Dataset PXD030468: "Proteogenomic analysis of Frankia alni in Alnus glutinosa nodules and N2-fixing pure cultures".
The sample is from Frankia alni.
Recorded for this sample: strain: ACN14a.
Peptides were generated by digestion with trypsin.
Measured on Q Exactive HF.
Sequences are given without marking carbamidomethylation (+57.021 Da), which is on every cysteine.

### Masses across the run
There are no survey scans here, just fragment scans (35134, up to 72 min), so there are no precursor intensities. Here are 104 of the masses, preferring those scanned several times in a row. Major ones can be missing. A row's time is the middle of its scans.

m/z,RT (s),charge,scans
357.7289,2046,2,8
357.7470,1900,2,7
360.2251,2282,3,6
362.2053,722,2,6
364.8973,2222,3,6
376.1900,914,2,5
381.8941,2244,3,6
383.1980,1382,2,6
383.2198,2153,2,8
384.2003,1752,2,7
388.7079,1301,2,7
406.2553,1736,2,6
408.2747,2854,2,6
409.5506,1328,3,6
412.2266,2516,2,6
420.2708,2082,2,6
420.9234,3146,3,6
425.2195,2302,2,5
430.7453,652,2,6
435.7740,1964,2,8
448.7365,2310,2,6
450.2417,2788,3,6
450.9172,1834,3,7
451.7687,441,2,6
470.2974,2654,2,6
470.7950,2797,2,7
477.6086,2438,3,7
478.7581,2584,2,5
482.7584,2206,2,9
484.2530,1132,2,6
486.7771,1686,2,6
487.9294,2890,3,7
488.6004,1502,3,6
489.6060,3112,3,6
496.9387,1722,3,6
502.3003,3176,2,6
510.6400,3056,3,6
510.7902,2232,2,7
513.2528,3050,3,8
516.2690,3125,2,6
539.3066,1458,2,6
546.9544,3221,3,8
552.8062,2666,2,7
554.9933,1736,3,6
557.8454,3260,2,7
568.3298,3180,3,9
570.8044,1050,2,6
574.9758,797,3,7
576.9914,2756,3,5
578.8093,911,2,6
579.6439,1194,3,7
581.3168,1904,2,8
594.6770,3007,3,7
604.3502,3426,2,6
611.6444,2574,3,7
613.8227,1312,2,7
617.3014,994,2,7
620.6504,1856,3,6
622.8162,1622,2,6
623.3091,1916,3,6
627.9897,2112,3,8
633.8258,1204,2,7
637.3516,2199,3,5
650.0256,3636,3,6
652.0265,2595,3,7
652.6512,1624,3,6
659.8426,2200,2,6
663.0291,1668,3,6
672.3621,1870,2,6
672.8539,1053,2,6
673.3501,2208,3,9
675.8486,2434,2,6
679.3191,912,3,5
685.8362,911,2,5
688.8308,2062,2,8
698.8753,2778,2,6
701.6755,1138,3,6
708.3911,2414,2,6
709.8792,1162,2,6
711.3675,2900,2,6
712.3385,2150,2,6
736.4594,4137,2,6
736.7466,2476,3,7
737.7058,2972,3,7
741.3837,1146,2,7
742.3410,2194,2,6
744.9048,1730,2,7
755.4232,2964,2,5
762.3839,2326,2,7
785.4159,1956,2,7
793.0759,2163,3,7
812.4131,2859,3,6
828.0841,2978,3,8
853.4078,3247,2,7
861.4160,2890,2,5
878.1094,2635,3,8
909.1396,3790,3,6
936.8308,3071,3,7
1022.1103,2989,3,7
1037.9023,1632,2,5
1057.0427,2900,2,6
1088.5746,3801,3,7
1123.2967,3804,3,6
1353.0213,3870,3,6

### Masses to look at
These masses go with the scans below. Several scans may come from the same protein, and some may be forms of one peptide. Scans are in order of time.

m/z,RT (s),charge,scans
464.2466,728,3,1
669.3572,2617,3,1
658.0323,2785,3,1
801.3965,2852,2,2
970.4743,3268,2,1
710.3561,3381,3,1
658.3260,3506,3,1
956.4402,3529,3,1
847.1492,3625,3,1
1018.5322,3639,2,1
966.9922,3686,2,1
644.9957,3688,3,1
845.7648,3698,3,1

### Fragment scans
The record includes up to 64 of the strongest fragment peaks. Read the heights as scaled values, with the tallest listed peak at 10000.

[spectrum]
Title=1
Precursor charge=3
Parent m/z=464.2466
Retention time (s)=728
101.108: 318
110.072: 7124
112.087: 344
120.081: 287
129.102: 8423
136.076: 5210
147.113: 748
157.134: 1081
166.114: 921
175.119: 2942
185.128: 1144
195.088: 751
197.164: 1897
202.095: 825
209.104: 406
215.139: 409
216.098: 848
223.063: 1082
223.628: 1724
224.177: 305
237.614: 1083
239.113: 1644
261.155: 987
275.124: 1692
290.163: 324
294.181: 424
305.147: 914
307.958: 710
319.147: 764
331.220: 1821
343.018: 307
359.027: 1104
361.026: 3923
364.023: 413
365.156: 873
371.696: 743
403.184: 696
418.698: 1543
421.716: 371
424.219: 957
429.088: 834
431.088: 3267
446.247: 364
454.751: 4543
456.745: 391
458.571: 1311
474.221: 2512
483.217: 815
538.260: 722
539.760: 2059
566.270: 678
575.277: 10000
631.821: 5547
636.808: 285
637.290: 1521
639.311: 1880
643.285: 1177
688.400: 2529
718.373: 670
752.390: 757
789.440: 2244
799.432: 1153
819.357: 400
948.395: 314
First choice: KIAIETSSDDRR (prob. 99%)
From: Molecular chaperone Hsp18 (Small heat shock protein) (Hsp18, Q0RIJ5)
What each peak is: {"175.119": "y1", "331.220": "y2", "166.114": "y2 2+", "446.247": "y3", "223.628": "y3 2+", "418.698": "y7 2+", "483.217": "y8 2+", "539.760": "y9 2+", "575.277": "y10 2+", "631.821": "y11 2+", "819.357": "y7-NH3", "948.395": "y8-NH3", "566.270": "y10-H2O 2+", "224.177": "b2-H2O", "101.108": "a1", "458.571": "precursor-NH3 3+", "112.087": "immonium R-NH3"}

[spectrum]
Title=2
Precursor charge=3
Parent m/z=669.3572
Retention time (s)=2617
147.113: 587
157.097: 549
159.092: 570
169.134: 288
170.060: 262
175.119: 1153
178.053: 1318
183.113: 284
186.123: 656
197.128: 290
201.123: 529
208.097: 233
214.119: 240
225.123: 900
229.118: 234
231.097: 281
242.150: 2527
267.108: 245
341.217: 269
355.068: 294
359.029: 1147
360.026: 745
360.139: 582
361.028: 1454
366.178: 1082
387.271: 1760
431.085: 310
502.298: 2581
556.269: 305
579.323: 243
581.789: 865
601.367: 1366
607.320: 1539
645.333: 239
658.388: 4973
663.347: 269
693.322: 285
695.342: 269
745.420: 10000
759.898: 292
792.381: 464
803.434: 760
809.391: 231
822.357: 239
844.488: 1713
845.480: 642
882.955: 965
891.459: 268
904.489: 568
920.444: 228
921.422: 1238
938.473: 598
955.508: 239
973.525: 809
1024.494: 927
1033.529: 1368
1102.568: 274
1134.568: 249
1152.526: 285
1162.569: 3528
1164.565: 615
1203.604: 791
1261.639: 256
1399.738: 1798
First choice: LQVEHPVTEEVSGVDLVR (prob. 99%)
From: biotin carboxylase (accC, Q0RRE8)
What each peak is: {"175.119": "y1", "387.271": "y3", "502.298": "y4", "601.367": "y5", "658.388": "y6", "745.420": "y7", "844.488": "y8", "973.525": "y9", "1102.568": "y10", "1203.604": "y11", "1399.738": "y13", "882.955": "y16 2+", "242.150": "b2", "341.217": "b3", "607.320": "b5", "803.434": "b7", "904.489": "b8", "1033.529": "b9", "1162.569": "b10", "581.789": "b10 2+", "1261.639": "b11", "955.508": "y9-H2O", "759.898": "y14-H2O 2+", "938.473": "y17-NH3 2+", "225.123": "b2-NH3", "579.323": "a5", "663.347": "precursor-H2O 3+", "157.097": "internal GV", "169.134": "internal PV-CO", "183.113": "internal VT-H2O", "197.128": "internal PV", "201.123": "internal VT", "229.118": "internal VE", "231.097": "internal TE", "267.108": "internal EH", "360.139": "internal TEE", "366.178": "internal VEH"}

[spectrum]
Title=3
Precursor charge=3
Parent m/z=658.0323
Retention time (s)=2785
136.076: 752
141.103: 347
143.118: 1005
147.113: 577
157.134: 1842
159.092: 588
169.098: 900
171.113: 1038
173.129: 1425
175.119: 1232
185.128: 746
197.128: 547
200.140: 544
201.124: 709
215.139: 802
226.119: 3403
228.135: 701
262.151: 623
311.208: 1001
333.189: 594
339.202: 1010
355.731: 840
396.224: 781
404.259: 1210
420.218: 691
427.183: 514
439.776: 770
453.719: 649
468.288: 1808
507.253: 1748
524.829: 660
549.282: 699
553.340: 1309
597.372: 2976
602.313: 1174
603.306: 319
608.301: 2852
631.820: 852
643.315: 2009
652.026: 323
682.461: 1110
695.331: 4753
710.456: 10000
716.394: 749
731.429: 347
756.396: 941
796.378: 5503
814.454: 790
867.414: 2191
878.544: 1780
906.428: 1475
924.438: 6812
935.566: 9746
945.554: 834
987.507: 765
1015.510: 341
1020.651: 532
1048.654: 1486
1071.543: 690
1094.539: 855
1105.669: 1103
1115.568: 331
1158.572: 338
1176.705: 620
First choice: RLEVVLPAGLGATSTSSASR (prob. 99%)
From: biotin carboxylase (accC, Q0RRE8)
What each peak is: {"175.119": "y1", "262.151": "y2", "333.189": "y3", "420.218": "y4", "507.253": "y5", "608.301": "y6", "695.331": "y7", "796.378": "y8", "867.414": "y9", "924.438": "y10", "1094.539": "y12", "631.820": "y14 2+", "597.372": "b5", "710.456": "b6", "355.731": "b6 2+", "404.259": "b7 2+", "878.544": "b8", "439.776": "b8 2+", "935.566": "b9", "468.288": "b9 2+", "1048.654": "b10", "524.829": "b10 2+", "1105.669": "b11", "553.340": "b11 2+", "1176.705": "b12", "906.428": "y10-H2O", "453.719": "y10-H2O 2+", "682.461": "a6", "1020.651": "a10", "652.026": "precursor-H2O 3+", "141.103": "internal PA-CO", "143.118": "internal GL-CO", "169.098": "internal PA", "171.113": "internal GL", "226.119": "internal PAG", "228.135": "internal GLG", "339.202": "internal LPAG", "396.224": "internal PAGLG"}

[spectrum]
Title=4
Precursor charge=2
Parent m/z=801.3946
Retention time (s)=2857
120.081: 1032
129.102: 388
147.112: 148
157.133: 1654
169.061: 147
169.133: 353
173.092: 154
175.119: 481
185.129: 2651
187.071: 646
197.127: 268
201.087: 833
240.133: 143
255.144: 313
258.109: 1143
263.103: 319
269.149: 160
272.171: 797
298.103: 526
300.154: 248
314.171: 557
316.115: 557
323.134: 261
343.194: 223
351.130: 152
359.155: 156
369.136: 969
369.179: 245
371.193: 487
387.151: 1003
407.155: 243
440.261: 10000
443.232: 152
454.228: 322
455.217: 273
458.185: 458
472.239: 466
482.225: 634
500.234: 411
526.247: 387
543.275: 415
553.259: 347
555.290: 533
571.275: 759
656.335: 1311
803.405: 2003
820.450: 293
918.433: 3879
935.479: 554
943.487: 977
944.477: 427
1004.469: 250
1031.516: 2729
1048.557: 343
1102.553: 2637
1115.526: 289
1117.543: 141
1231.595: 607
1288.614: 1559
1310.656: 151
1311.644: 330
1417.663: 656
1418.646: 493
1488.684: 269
First choice: IAEGEALDFTDPAPR (prob. 99%)
From: biotin carboxylase (accC, Q0RRE8)
What each peak is: {"175.119": "y1", "272.171": "y2", "440.261": "y4", "555.290": "y5", "656.335": "y6", "803.405": "y7", "918.433": "y8", "1031.516": "y9", "1102.553": "y10", "1231.595": "y11", "1288.614": "y12", "1417.663": "y13", "1488.684": "y14", "185.129": "b2", "314.171": "b3", "371.193": "b4", "500.234": "b5", "571.275": "b6", "255.144": "y2-NH3", "482.225": "b5-H2O", "553.259": "b6-H2O", "157.133": "a2", "472.239": "a5", "543.275": "a6", "169.061": "internal EG-H2O", "173.092": "internal AE-CO", "187.071": "internal EG", "201.087": "internal AE", "258.109": "internal AEG", "263.103": "internal DF", "298.103": "internal EGE-H2O", "300.154": "internal ALD", "316.115": "internal EGE", "387.151": "internal AEGE", "120.081": "immonium F"}

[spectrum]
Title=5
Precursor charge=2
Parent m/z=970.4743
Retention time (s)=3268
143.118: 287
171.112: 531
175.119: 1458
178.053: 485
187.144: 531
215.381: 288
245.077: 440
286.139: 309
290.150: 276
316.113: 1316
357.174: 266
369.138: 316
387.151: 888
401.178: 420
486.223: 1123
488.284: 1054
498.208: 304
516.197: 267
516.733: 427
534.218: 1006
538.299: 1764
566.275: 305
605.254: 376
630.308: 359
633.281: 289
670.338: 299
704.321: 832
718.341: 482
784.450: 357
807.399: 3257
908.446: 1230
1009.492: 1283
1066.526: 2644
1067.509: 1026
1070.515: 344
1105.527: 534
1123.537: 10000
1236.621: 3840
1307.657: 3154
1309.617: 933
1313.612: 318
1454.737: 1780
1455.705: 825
First choice: VADEAFALGGTTPGDSYLR (prob. 99%)
From: biotin carboxylase (accC, Q0RRE8)
What each peak is: {"175.119": "y1", "538.299": "y4", "807.399": "y7", "908.446": "y8", "1009.492": "y9", "1066.526": "y10", "1123.537": "y11", "1236.621": "y12", "1307.657": "y13", "1454.737": "y14", "171.112": "b2", "286.139": "b3", "486.223": "b5", "633.281": "b6", "704.321": "b7", "1105.527": "y11-H2O", "143.118": "a2", "245.077": "internal DE", "290.150": "internal AFA", "316.113": "internal ADE", "357.174": "internal GTTP", "387.151": "internal ADEA"}

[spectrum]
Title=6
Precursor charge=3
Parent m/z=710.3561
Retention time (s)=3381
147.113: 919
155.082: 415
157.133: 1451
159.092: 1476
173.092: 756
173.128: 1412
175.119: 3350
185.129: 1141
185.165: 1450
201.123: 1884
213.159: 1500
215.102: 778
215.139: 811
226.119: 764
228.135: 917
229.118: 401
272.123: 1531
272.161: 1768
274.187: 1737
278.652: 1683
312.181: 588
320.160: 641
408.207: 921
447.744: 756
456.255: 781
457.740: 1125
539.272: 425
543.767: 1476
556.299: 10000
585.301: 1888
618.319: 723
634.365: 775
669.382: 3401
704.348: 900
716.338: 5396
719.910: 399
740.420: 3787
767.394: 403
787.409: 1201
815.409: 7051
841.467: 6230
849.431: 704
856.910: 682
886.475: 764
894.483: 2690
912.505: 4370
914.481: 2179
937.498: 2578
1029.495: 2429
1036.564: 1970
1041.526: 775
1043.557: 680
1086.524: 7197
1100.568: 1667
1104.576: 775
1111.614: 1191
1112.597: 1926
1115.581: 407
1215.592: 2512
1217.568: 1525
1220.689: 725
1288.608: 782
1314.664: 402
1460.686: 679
First choice: RALDEMVVDGMATALPFHR (prob. 99%)
From: biotin carboxylase (accC, Q0RRE8)
What each peak is: {"175.119": "y1", "312.181": "y2", "556.299": "y4", "278.652": "y4 2+", "669.382": "y5", "740.420": "y6", "841.467": "y7", "912.505": "y8", "1043.557": "y9", "1100.568": "y10", "1215.592": "y11", "1314.664": "y12", "456.255": "b4", "585.301": "b5", "716.338": "b6", "815.409": "b7", "408.207": "b7 2+", "914.481": "b8", "457.740": "b8 2+", "1029.495": "b9", "1086.524": "b10", "543.767": "b10 2+", "1217.568": "b11", "1288.608": "b12", "1460.686": "b14", "539.272": "y4-NH3", "894.483": "y8-H2O", "447.744": "y8-H2O 2+", "787.409": "a7", "704.348": "precursor-H2O 3+", "155.082": "internal AT-H2O", "157.133": "internal AL-CO", "173.092": "internal AT", "185.129": "internal AL", "201.123": "internal LD-CO", "215.102": "internal VD", "229.118": "internal LD", "272.123": "internal VDG"}

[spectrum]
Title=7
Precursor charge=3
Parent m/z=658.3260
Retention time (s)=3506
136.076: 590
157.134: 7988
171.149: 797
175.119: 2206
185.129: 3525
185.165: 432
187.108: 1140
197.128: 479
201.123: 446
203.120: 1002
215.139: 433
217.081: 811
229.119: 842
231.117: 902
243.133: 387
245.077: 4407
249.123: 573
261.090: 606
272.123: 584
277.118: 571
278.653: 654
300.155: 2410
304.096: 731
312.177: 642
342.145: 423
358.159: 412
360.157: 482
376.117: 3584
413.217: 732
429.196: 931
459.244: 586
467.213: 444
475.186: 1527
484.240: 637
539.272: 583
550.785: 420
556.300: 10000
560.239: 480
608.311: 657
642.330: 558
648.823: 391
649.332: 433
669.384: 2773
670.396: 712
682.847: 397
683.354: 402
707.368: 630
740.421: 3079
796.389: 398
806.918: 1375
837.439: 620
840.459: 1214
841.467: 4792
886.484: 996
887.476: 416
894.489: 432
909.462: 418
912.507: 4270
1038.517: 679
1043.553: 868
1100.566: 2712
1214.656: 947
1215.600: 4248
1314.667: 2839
Relative to scan 6, the neutral mass is about 156.09 Da lighter. Recurring here: scan 6's y5, y6, y7, y8, y9, y10, y11 and y12. Shifted by that mass: that scan's b6 to 560.239 (b5 here).
First choice: ALDEMVVDGMATALPFHR (prob. 99%)
From: biotin carboxylase (accC, Q0RRE8)
What each peak is: {"175.119": "y1", "312.177": "y2", "459.244": "y3", "556.300": "y4", "278.653": "y4 2+", "669.384": "y5", "740.421": "y6", "841.467": "y7", "912.507": "y8", "1043.553": "y9", "1100.566": "y10", "550.785": "y10 2+", "1215.600": "y11", "1314.667": "y12", "707.368": "y13 2+", "185.129": "b2", "300.155": "b3", "429.196": "b4", "560.239": "b5", "539.272": "y4-NH3", "894.489": "y8-H2O", "648.823": "y12-H2O 2+", "157.134": "a2", "201.123": "internal LD-CO", "203.120": "internal MV-CO", "217.081": "internal DE-CO", "229.119": "internal LD", "231.117": "internal MV", "245.077": "internal DE", "261.090": "internal EM", "272.123": "internal VDG", "304.096": "internal DGM", "358.159": "internal LDE", "360.157": "internal EMV", "376.117": "internal DEM", "475.186": "internal DEMV"}

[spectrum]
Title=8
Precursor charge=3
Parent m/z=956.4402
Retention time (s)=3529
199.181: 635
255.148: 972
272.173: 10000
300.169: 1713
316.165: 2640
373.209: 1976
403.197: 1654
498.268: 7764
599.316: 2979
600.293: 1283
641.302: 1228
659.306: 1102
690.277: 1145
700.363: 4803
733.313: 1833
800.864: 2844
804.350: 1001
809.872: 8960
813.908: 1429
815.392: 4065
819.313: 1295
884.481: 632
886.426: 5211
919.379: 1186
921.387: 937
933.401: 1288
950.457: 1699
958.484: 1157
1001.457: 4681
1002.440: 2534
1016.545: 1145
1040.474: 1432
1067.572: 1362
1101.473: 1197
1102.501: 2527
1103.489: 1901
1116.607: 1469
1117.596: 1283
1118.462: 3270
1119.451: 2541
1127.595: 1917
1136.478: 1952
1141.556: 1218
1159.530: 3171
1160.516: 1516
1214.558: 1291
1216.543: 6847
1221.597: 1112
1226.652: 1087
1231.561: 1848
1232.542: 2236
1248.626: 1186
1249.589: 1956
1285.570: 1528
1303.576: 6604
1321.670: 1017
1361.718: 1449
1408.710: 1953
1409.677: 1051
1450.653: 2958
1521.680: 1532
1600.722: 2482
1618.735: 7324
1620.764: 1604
First choice: WIETEFDNTIPAFSGGTDADTTPEPR (prob. 99%)
From: biotin carboxylase (accC, Q0RRE8)
What each peak is: {"272.173": "y2", "498.268": "y4", "599.316": "y5", "700.363": "y6", "815.392": "y7", "886.426": "y8", "1001.457": "y9", "1102.501": "y10", "1159.530": "y11", "1216.543": "y12", "1303.576": "y13", "1450.653": "y14", "1521.680": "y15", "1618.735": "y16", "809.872": "y16 2+", "300.169": "b2", "659.306": "b5", "1136.478": "b9", "1249.589": "b10", "255.148": "y2-NH3", "1285.570": "y13-H2O", "1600.722": "y16-H2O", "800.864": "y16-H2O 2+", "1160.516": "y22-H2O 2+", "641.302": "b5-H2O", "1119.451": "b9-NH3", "1231.561": "b10-H2O", "1232.542": "b10-NH3", "316.165": "internal PAF", "403.197": "internal PAFS"}

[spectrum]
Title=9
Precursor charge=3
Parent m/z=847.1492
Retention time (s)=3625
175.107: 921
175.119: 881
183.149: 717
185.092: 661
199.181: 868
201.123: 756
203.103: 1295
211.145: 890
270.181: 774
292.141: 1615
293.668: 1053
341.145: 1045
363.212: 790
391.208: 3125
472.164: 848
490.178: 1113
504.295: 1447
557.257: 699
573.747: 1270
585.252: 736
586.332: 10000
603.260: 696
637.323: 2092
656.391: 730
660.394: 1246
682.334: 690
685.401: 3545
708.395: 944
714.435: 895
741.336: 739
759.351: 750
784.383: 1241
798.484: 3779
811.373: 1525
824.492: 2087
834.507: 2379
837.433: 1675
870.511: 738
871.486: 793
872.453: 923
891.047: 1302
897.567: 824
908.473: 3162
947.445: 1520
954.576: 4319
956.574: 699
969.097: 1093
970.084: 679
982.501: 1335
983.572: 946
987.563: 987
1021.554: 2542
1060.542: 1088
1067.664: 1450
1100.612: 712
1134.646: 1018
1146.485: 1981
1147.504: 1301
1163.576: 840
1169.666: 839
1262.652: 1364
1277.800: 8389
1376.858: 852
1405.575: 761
First choice: TTDGDLGVLPGHVPLLGVLVPGGTVR (prob. 99%)
From: ATP synthase epsilon chain (ATP synthase F1 sector epsilon subunit) (Partial) (atpC, Q0RDB5)
What each peak is: {"175.119": "y1", "586.332": "y6", "293.668": "y6 2+", "685.401": "y7", "798.484": "y8", "897.567": "y9", "954.576": "y10", "1067.664": "y11", "1277.800": "y13", "1376.858": "y14", "834.507": "y17 2+", "891.047": "y18 2+", "969.097": "y20 2+", "203.103": "b2", "490.178": "b5", "603.260": "b6", "759.351": "b8", "872.453": "b9", "1163.576": "b12", "1262.652": "b13", "871.486": "b18 2+", "185.092": "b2-H2O", "472.164": "b5-H2O", "585.252": "b6-H2O", "741.336": "b8-H2O", "175.107": "a2", "183.149": "internal LP-CO", "201.123": "internal TV", "211.145": "internal LP", "270.181": "internal LGV", "292.141": "internal PGH", "391.208": "internal PGHV"}

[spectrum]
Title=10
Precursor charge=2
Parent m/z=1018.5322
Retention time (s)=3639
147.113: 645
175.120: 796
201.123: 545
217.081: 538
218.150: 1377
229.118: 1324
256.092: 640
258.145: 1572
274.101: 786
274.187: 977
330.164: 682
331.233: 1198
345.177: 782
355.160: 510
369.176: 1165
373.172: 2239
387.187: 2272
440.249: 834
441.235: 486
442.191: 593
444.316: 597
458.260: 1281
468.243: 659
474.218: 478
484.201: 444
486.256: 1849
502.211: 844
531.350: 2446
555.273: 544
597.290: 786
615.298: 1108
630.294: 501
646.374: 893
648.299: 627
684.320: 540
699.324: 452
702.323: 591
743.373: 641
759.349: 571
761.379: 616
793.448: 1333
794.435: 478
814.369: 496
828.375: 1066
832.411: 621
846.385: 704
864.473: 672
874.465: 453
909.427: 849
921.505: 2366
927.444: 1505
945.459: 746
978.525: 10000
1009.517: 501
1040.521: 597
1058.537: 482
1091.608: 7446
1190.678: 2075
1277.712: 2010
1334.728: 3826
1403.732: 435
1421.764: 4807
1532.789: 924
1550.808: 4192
First choice: LDTGVESGSVIGGAFDSLLAK (prob. 99%)
From: biotin carboxylase (accC, Q0RRE8)
What each peak is: {"147.113": "y1", "218.150": "y2", "331.233": "y3", "444.316": "y4", "531.350": "y5", "646.374": "y6", "793.448": "y7", "864.473": "y8", "921.505": "y9", "978.525": "y10", "1091.608": "y11", "1190.678": "y12", "1277.712": "y13", "1334.728": "y14", "1421.764": "y15", "1550.808": "y16", "229.118": "b2", "330.164": "b3", "387.187": "b4", "486.256": "b5", "615.298": "b6", "702.323": "b7", "759.349": "b8", "846.385": "b9", "945.459": "b10", "1058.537": "b11", "1532.789": "y16-H2O", "369.176": "b4-H2O", "468.243": "b5-H2O", "597.290": "b6-H2O", "684.320": "b7-H2O", "828.375": "b9-H2O", "927.444": "b10-H2O", "1040.521": "b11-H2O", "201.123": "a2", "458.260": "a5", "1009.517": "precursor-H2O 2+", "217.081": "internal DT", "256.092": "internal DTG-H2O", "258.145": "internal TGV", "274.101": "internal DTG", "373.172": "internal DTGV"}

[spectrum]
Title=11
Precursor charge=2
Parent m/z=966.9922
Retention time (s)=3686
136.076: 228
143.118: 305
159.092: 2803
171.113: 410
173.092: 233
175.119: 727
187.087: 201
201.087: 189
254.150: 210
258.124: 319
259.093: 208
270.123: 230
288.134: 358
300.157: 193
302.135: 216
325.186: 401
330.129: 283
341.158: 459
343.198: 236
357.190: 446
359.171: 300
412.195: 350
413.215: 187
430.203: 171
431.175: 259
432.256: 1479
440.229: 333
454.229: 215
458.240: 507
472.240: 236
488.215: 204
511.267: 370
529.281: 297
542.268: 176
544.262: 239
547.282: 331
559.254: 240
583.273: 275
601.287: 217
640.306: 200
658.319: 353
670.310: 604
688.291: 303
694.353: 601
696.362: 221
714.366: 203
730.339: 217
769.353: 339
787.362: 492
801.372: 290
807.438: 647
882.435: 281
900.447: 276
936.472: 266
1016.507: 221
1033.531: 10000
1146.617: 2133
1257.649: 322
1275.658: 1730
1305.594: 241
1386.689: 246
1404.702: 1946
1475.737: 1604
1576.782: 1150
First choice: VAWTAEELPELFDSAVR (prob. 99%)
From: biotin carboxylase (accC, Q0RRE8)
What each peak is: {"175.119": "y1", "432.256": "y4", "547.282": "y5", "694.353": "y6", "807.438": "y7", "936.472": "y8", "1033.531": "y9", "1146.617": "y10", "1275.658": "y11", "1404.702": "y12", "1475.737": "y13", "1576.782": "y14", "171.113": "b2", "357.190": "b3", "458.240": "b4", "529.281": "b5", "658.319": "b6", "787.362": "b7", "900.447": "b8", "1386.689": "b12", "1016.507": "y9-NH3", "1257.649": "y11-H2O", "440.229": "b4-H2O", "511.267": "b5-H2O", "640.306": "b6-H2O", "769.353": "b7-H2O", "882.435": "b8-H2O", "143.118": "a2", "173.092": "internal TA", "201.087": "internal AE", "258.124": "internal AW", "259.093": "internal EE", "270.123": "internal WT-H2O", "288.134": "internal WT", "302.135": "internal TAE", "330.129": "internal AEE", "341.158": "internal AWT-H2O", "359.171": "internal AWT", "431.175": "internal TAEE", "488.215": "internal WTAE", "159.092": "immonium W"}

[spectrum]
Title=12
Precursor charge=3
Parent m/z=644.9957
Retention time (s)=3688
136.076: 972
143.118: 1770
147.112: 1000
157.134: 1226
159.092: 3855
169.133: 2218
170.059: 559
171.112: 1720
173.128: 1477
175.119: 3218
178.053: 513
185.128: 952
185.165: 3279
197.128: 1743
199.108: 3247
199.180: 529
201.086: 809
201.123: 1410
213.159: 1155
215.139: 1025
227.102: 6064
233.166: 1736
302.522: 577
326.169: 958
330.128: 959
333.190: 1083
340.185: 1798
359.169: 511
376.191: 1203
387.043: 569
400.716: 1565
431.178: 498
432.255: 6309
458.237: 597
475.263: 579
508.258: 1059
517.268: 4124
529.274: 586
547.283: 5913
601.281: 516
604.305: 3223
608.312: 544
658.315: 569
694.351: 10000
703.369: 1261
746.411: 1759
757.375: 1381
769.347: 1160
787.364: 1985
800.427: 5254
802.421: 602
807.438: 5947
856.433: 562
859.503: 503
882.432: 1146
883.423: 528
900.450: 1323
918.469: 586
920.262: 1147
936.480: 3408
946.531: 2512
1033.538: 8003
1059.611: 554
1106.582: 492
The same neutral mass as scan 11, at another charge and at about the same time. The peaks in common include that scan's b8, y1, y4, y5, y6, y7, y8 and y9.
First choice: VAWTAEELPELFDSAVR (prob. 99%)
From: biotin carboxylase (accC, Q0RRE8)
What each peak is: {"175.119": "y1", "432.255": "y4", "547.283": "y5", "694.351": "y6", "807.438": "y7", "936.480": "y8", "1033.538": "y9", "517.268": "y9 2+", "171.112": "b2", "458.237": "b4", "529.274": "b5", "658.315": "b6", "787.364": "b7", "900.450": "b8", "918.469": "y8-H2O", "508.258": "y9-H2O 2+", "769.347": "b7-H2O", "882.432": "b8-H2O", "143.118": "a2", "199.108": "internal PE-CO", "201.086": "internal AE", "227.102": "internal PE", "330.128": "internal AEE", "340.185": "internal ELP", "359.169": "internal AWT", "431.178": "internal TAEE", "159.092": "immonium W"}

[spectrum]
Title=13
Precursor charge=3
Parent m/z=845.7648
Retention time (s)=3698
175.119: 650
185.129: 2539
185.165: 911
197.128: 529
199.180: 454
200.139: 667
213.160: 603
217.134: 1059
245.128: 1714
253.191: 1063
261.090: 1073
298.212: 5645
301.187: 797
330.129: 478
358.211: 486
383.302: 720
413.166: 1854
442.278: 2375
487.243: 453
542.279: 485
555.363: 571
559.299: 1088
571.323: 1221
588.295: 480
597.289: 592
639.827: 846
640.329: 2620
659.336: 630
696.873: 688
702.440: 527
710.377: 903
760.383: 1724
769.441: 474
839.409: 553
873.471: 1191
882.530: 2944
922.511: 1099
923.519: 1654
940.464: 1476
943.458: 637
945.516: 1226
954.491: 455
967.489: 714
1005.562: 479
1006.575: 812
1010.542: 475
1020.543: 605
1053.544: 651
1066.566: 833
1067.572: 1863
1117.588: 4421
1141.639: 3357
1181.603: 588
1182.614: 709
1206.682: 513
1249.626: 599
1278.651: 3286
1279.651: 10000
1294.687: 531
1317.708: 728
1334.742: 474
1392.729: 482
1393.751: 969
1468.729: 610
First choice: LVEEAPAPFLSAEQLTELYEASK (prob. 90%)
From: biotin carboxylase (accC, Q0RRE8)
What each peak is: {"597.289": "y5", "839.409": "y7", "940.464": "y8", "1053.544": "y9", "1181.603": "y10", "1468.729": "y13", "213.160": "b2", "542.279": "b5", "710.377": "b7", "954.491": "b9", "1067.572": "b10", "185.165": "a2", "1182.614": "y10 isotope"}

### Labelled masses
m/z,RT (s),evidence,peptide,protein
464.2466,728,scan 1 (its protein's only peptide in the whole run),KIAIETSSDDRR,Hsp18 (rests on one peptide)
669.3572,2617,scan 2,LQVEHPVTEEVSGVDLVR,accC
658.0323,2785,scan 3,RLEVVLPAGLGATSTSSASR,accC
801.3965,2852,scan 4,IAEGEALDFTDPAPR,accC
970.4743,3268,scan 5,VADEAFALGGTTPGDSYLR,accC
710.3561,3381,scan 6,RALDEMVVDGMATALPFHR,accC
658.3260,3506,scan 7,ALDEMVVDGMATALPFHR,accC
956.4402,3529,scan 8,WIETEFDNTIPAFSGGTDADTTPEPR,accC
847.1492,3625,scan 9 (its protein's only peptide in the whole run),TTDGDLGVLPGHVPLLGVLVPGGTVR,atpC (rests on one peptide)
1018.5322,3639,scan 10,LDTGVESGSVIGGAFDSLLAK,accC
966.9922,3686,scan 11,VAWTAEELPELFDSAVR,accC
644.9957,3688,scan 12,VAWTAEELPELFDSAVR,accC
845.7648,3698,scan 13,LVEEAPAPFLSAEQLTELYEASK,accC

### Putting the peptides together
- Scans 2, 3, 4, 5, 6, 7, 8, 10, 11, 12 and 13: 10 peptides of biotin carboxylase (accC, Q0RRE8). These scans cover residues 43-61, 169-185, 237-259, 292-309, 314-328, 365-385, 402-420, 443-468 and 479-498 of its 586 residues.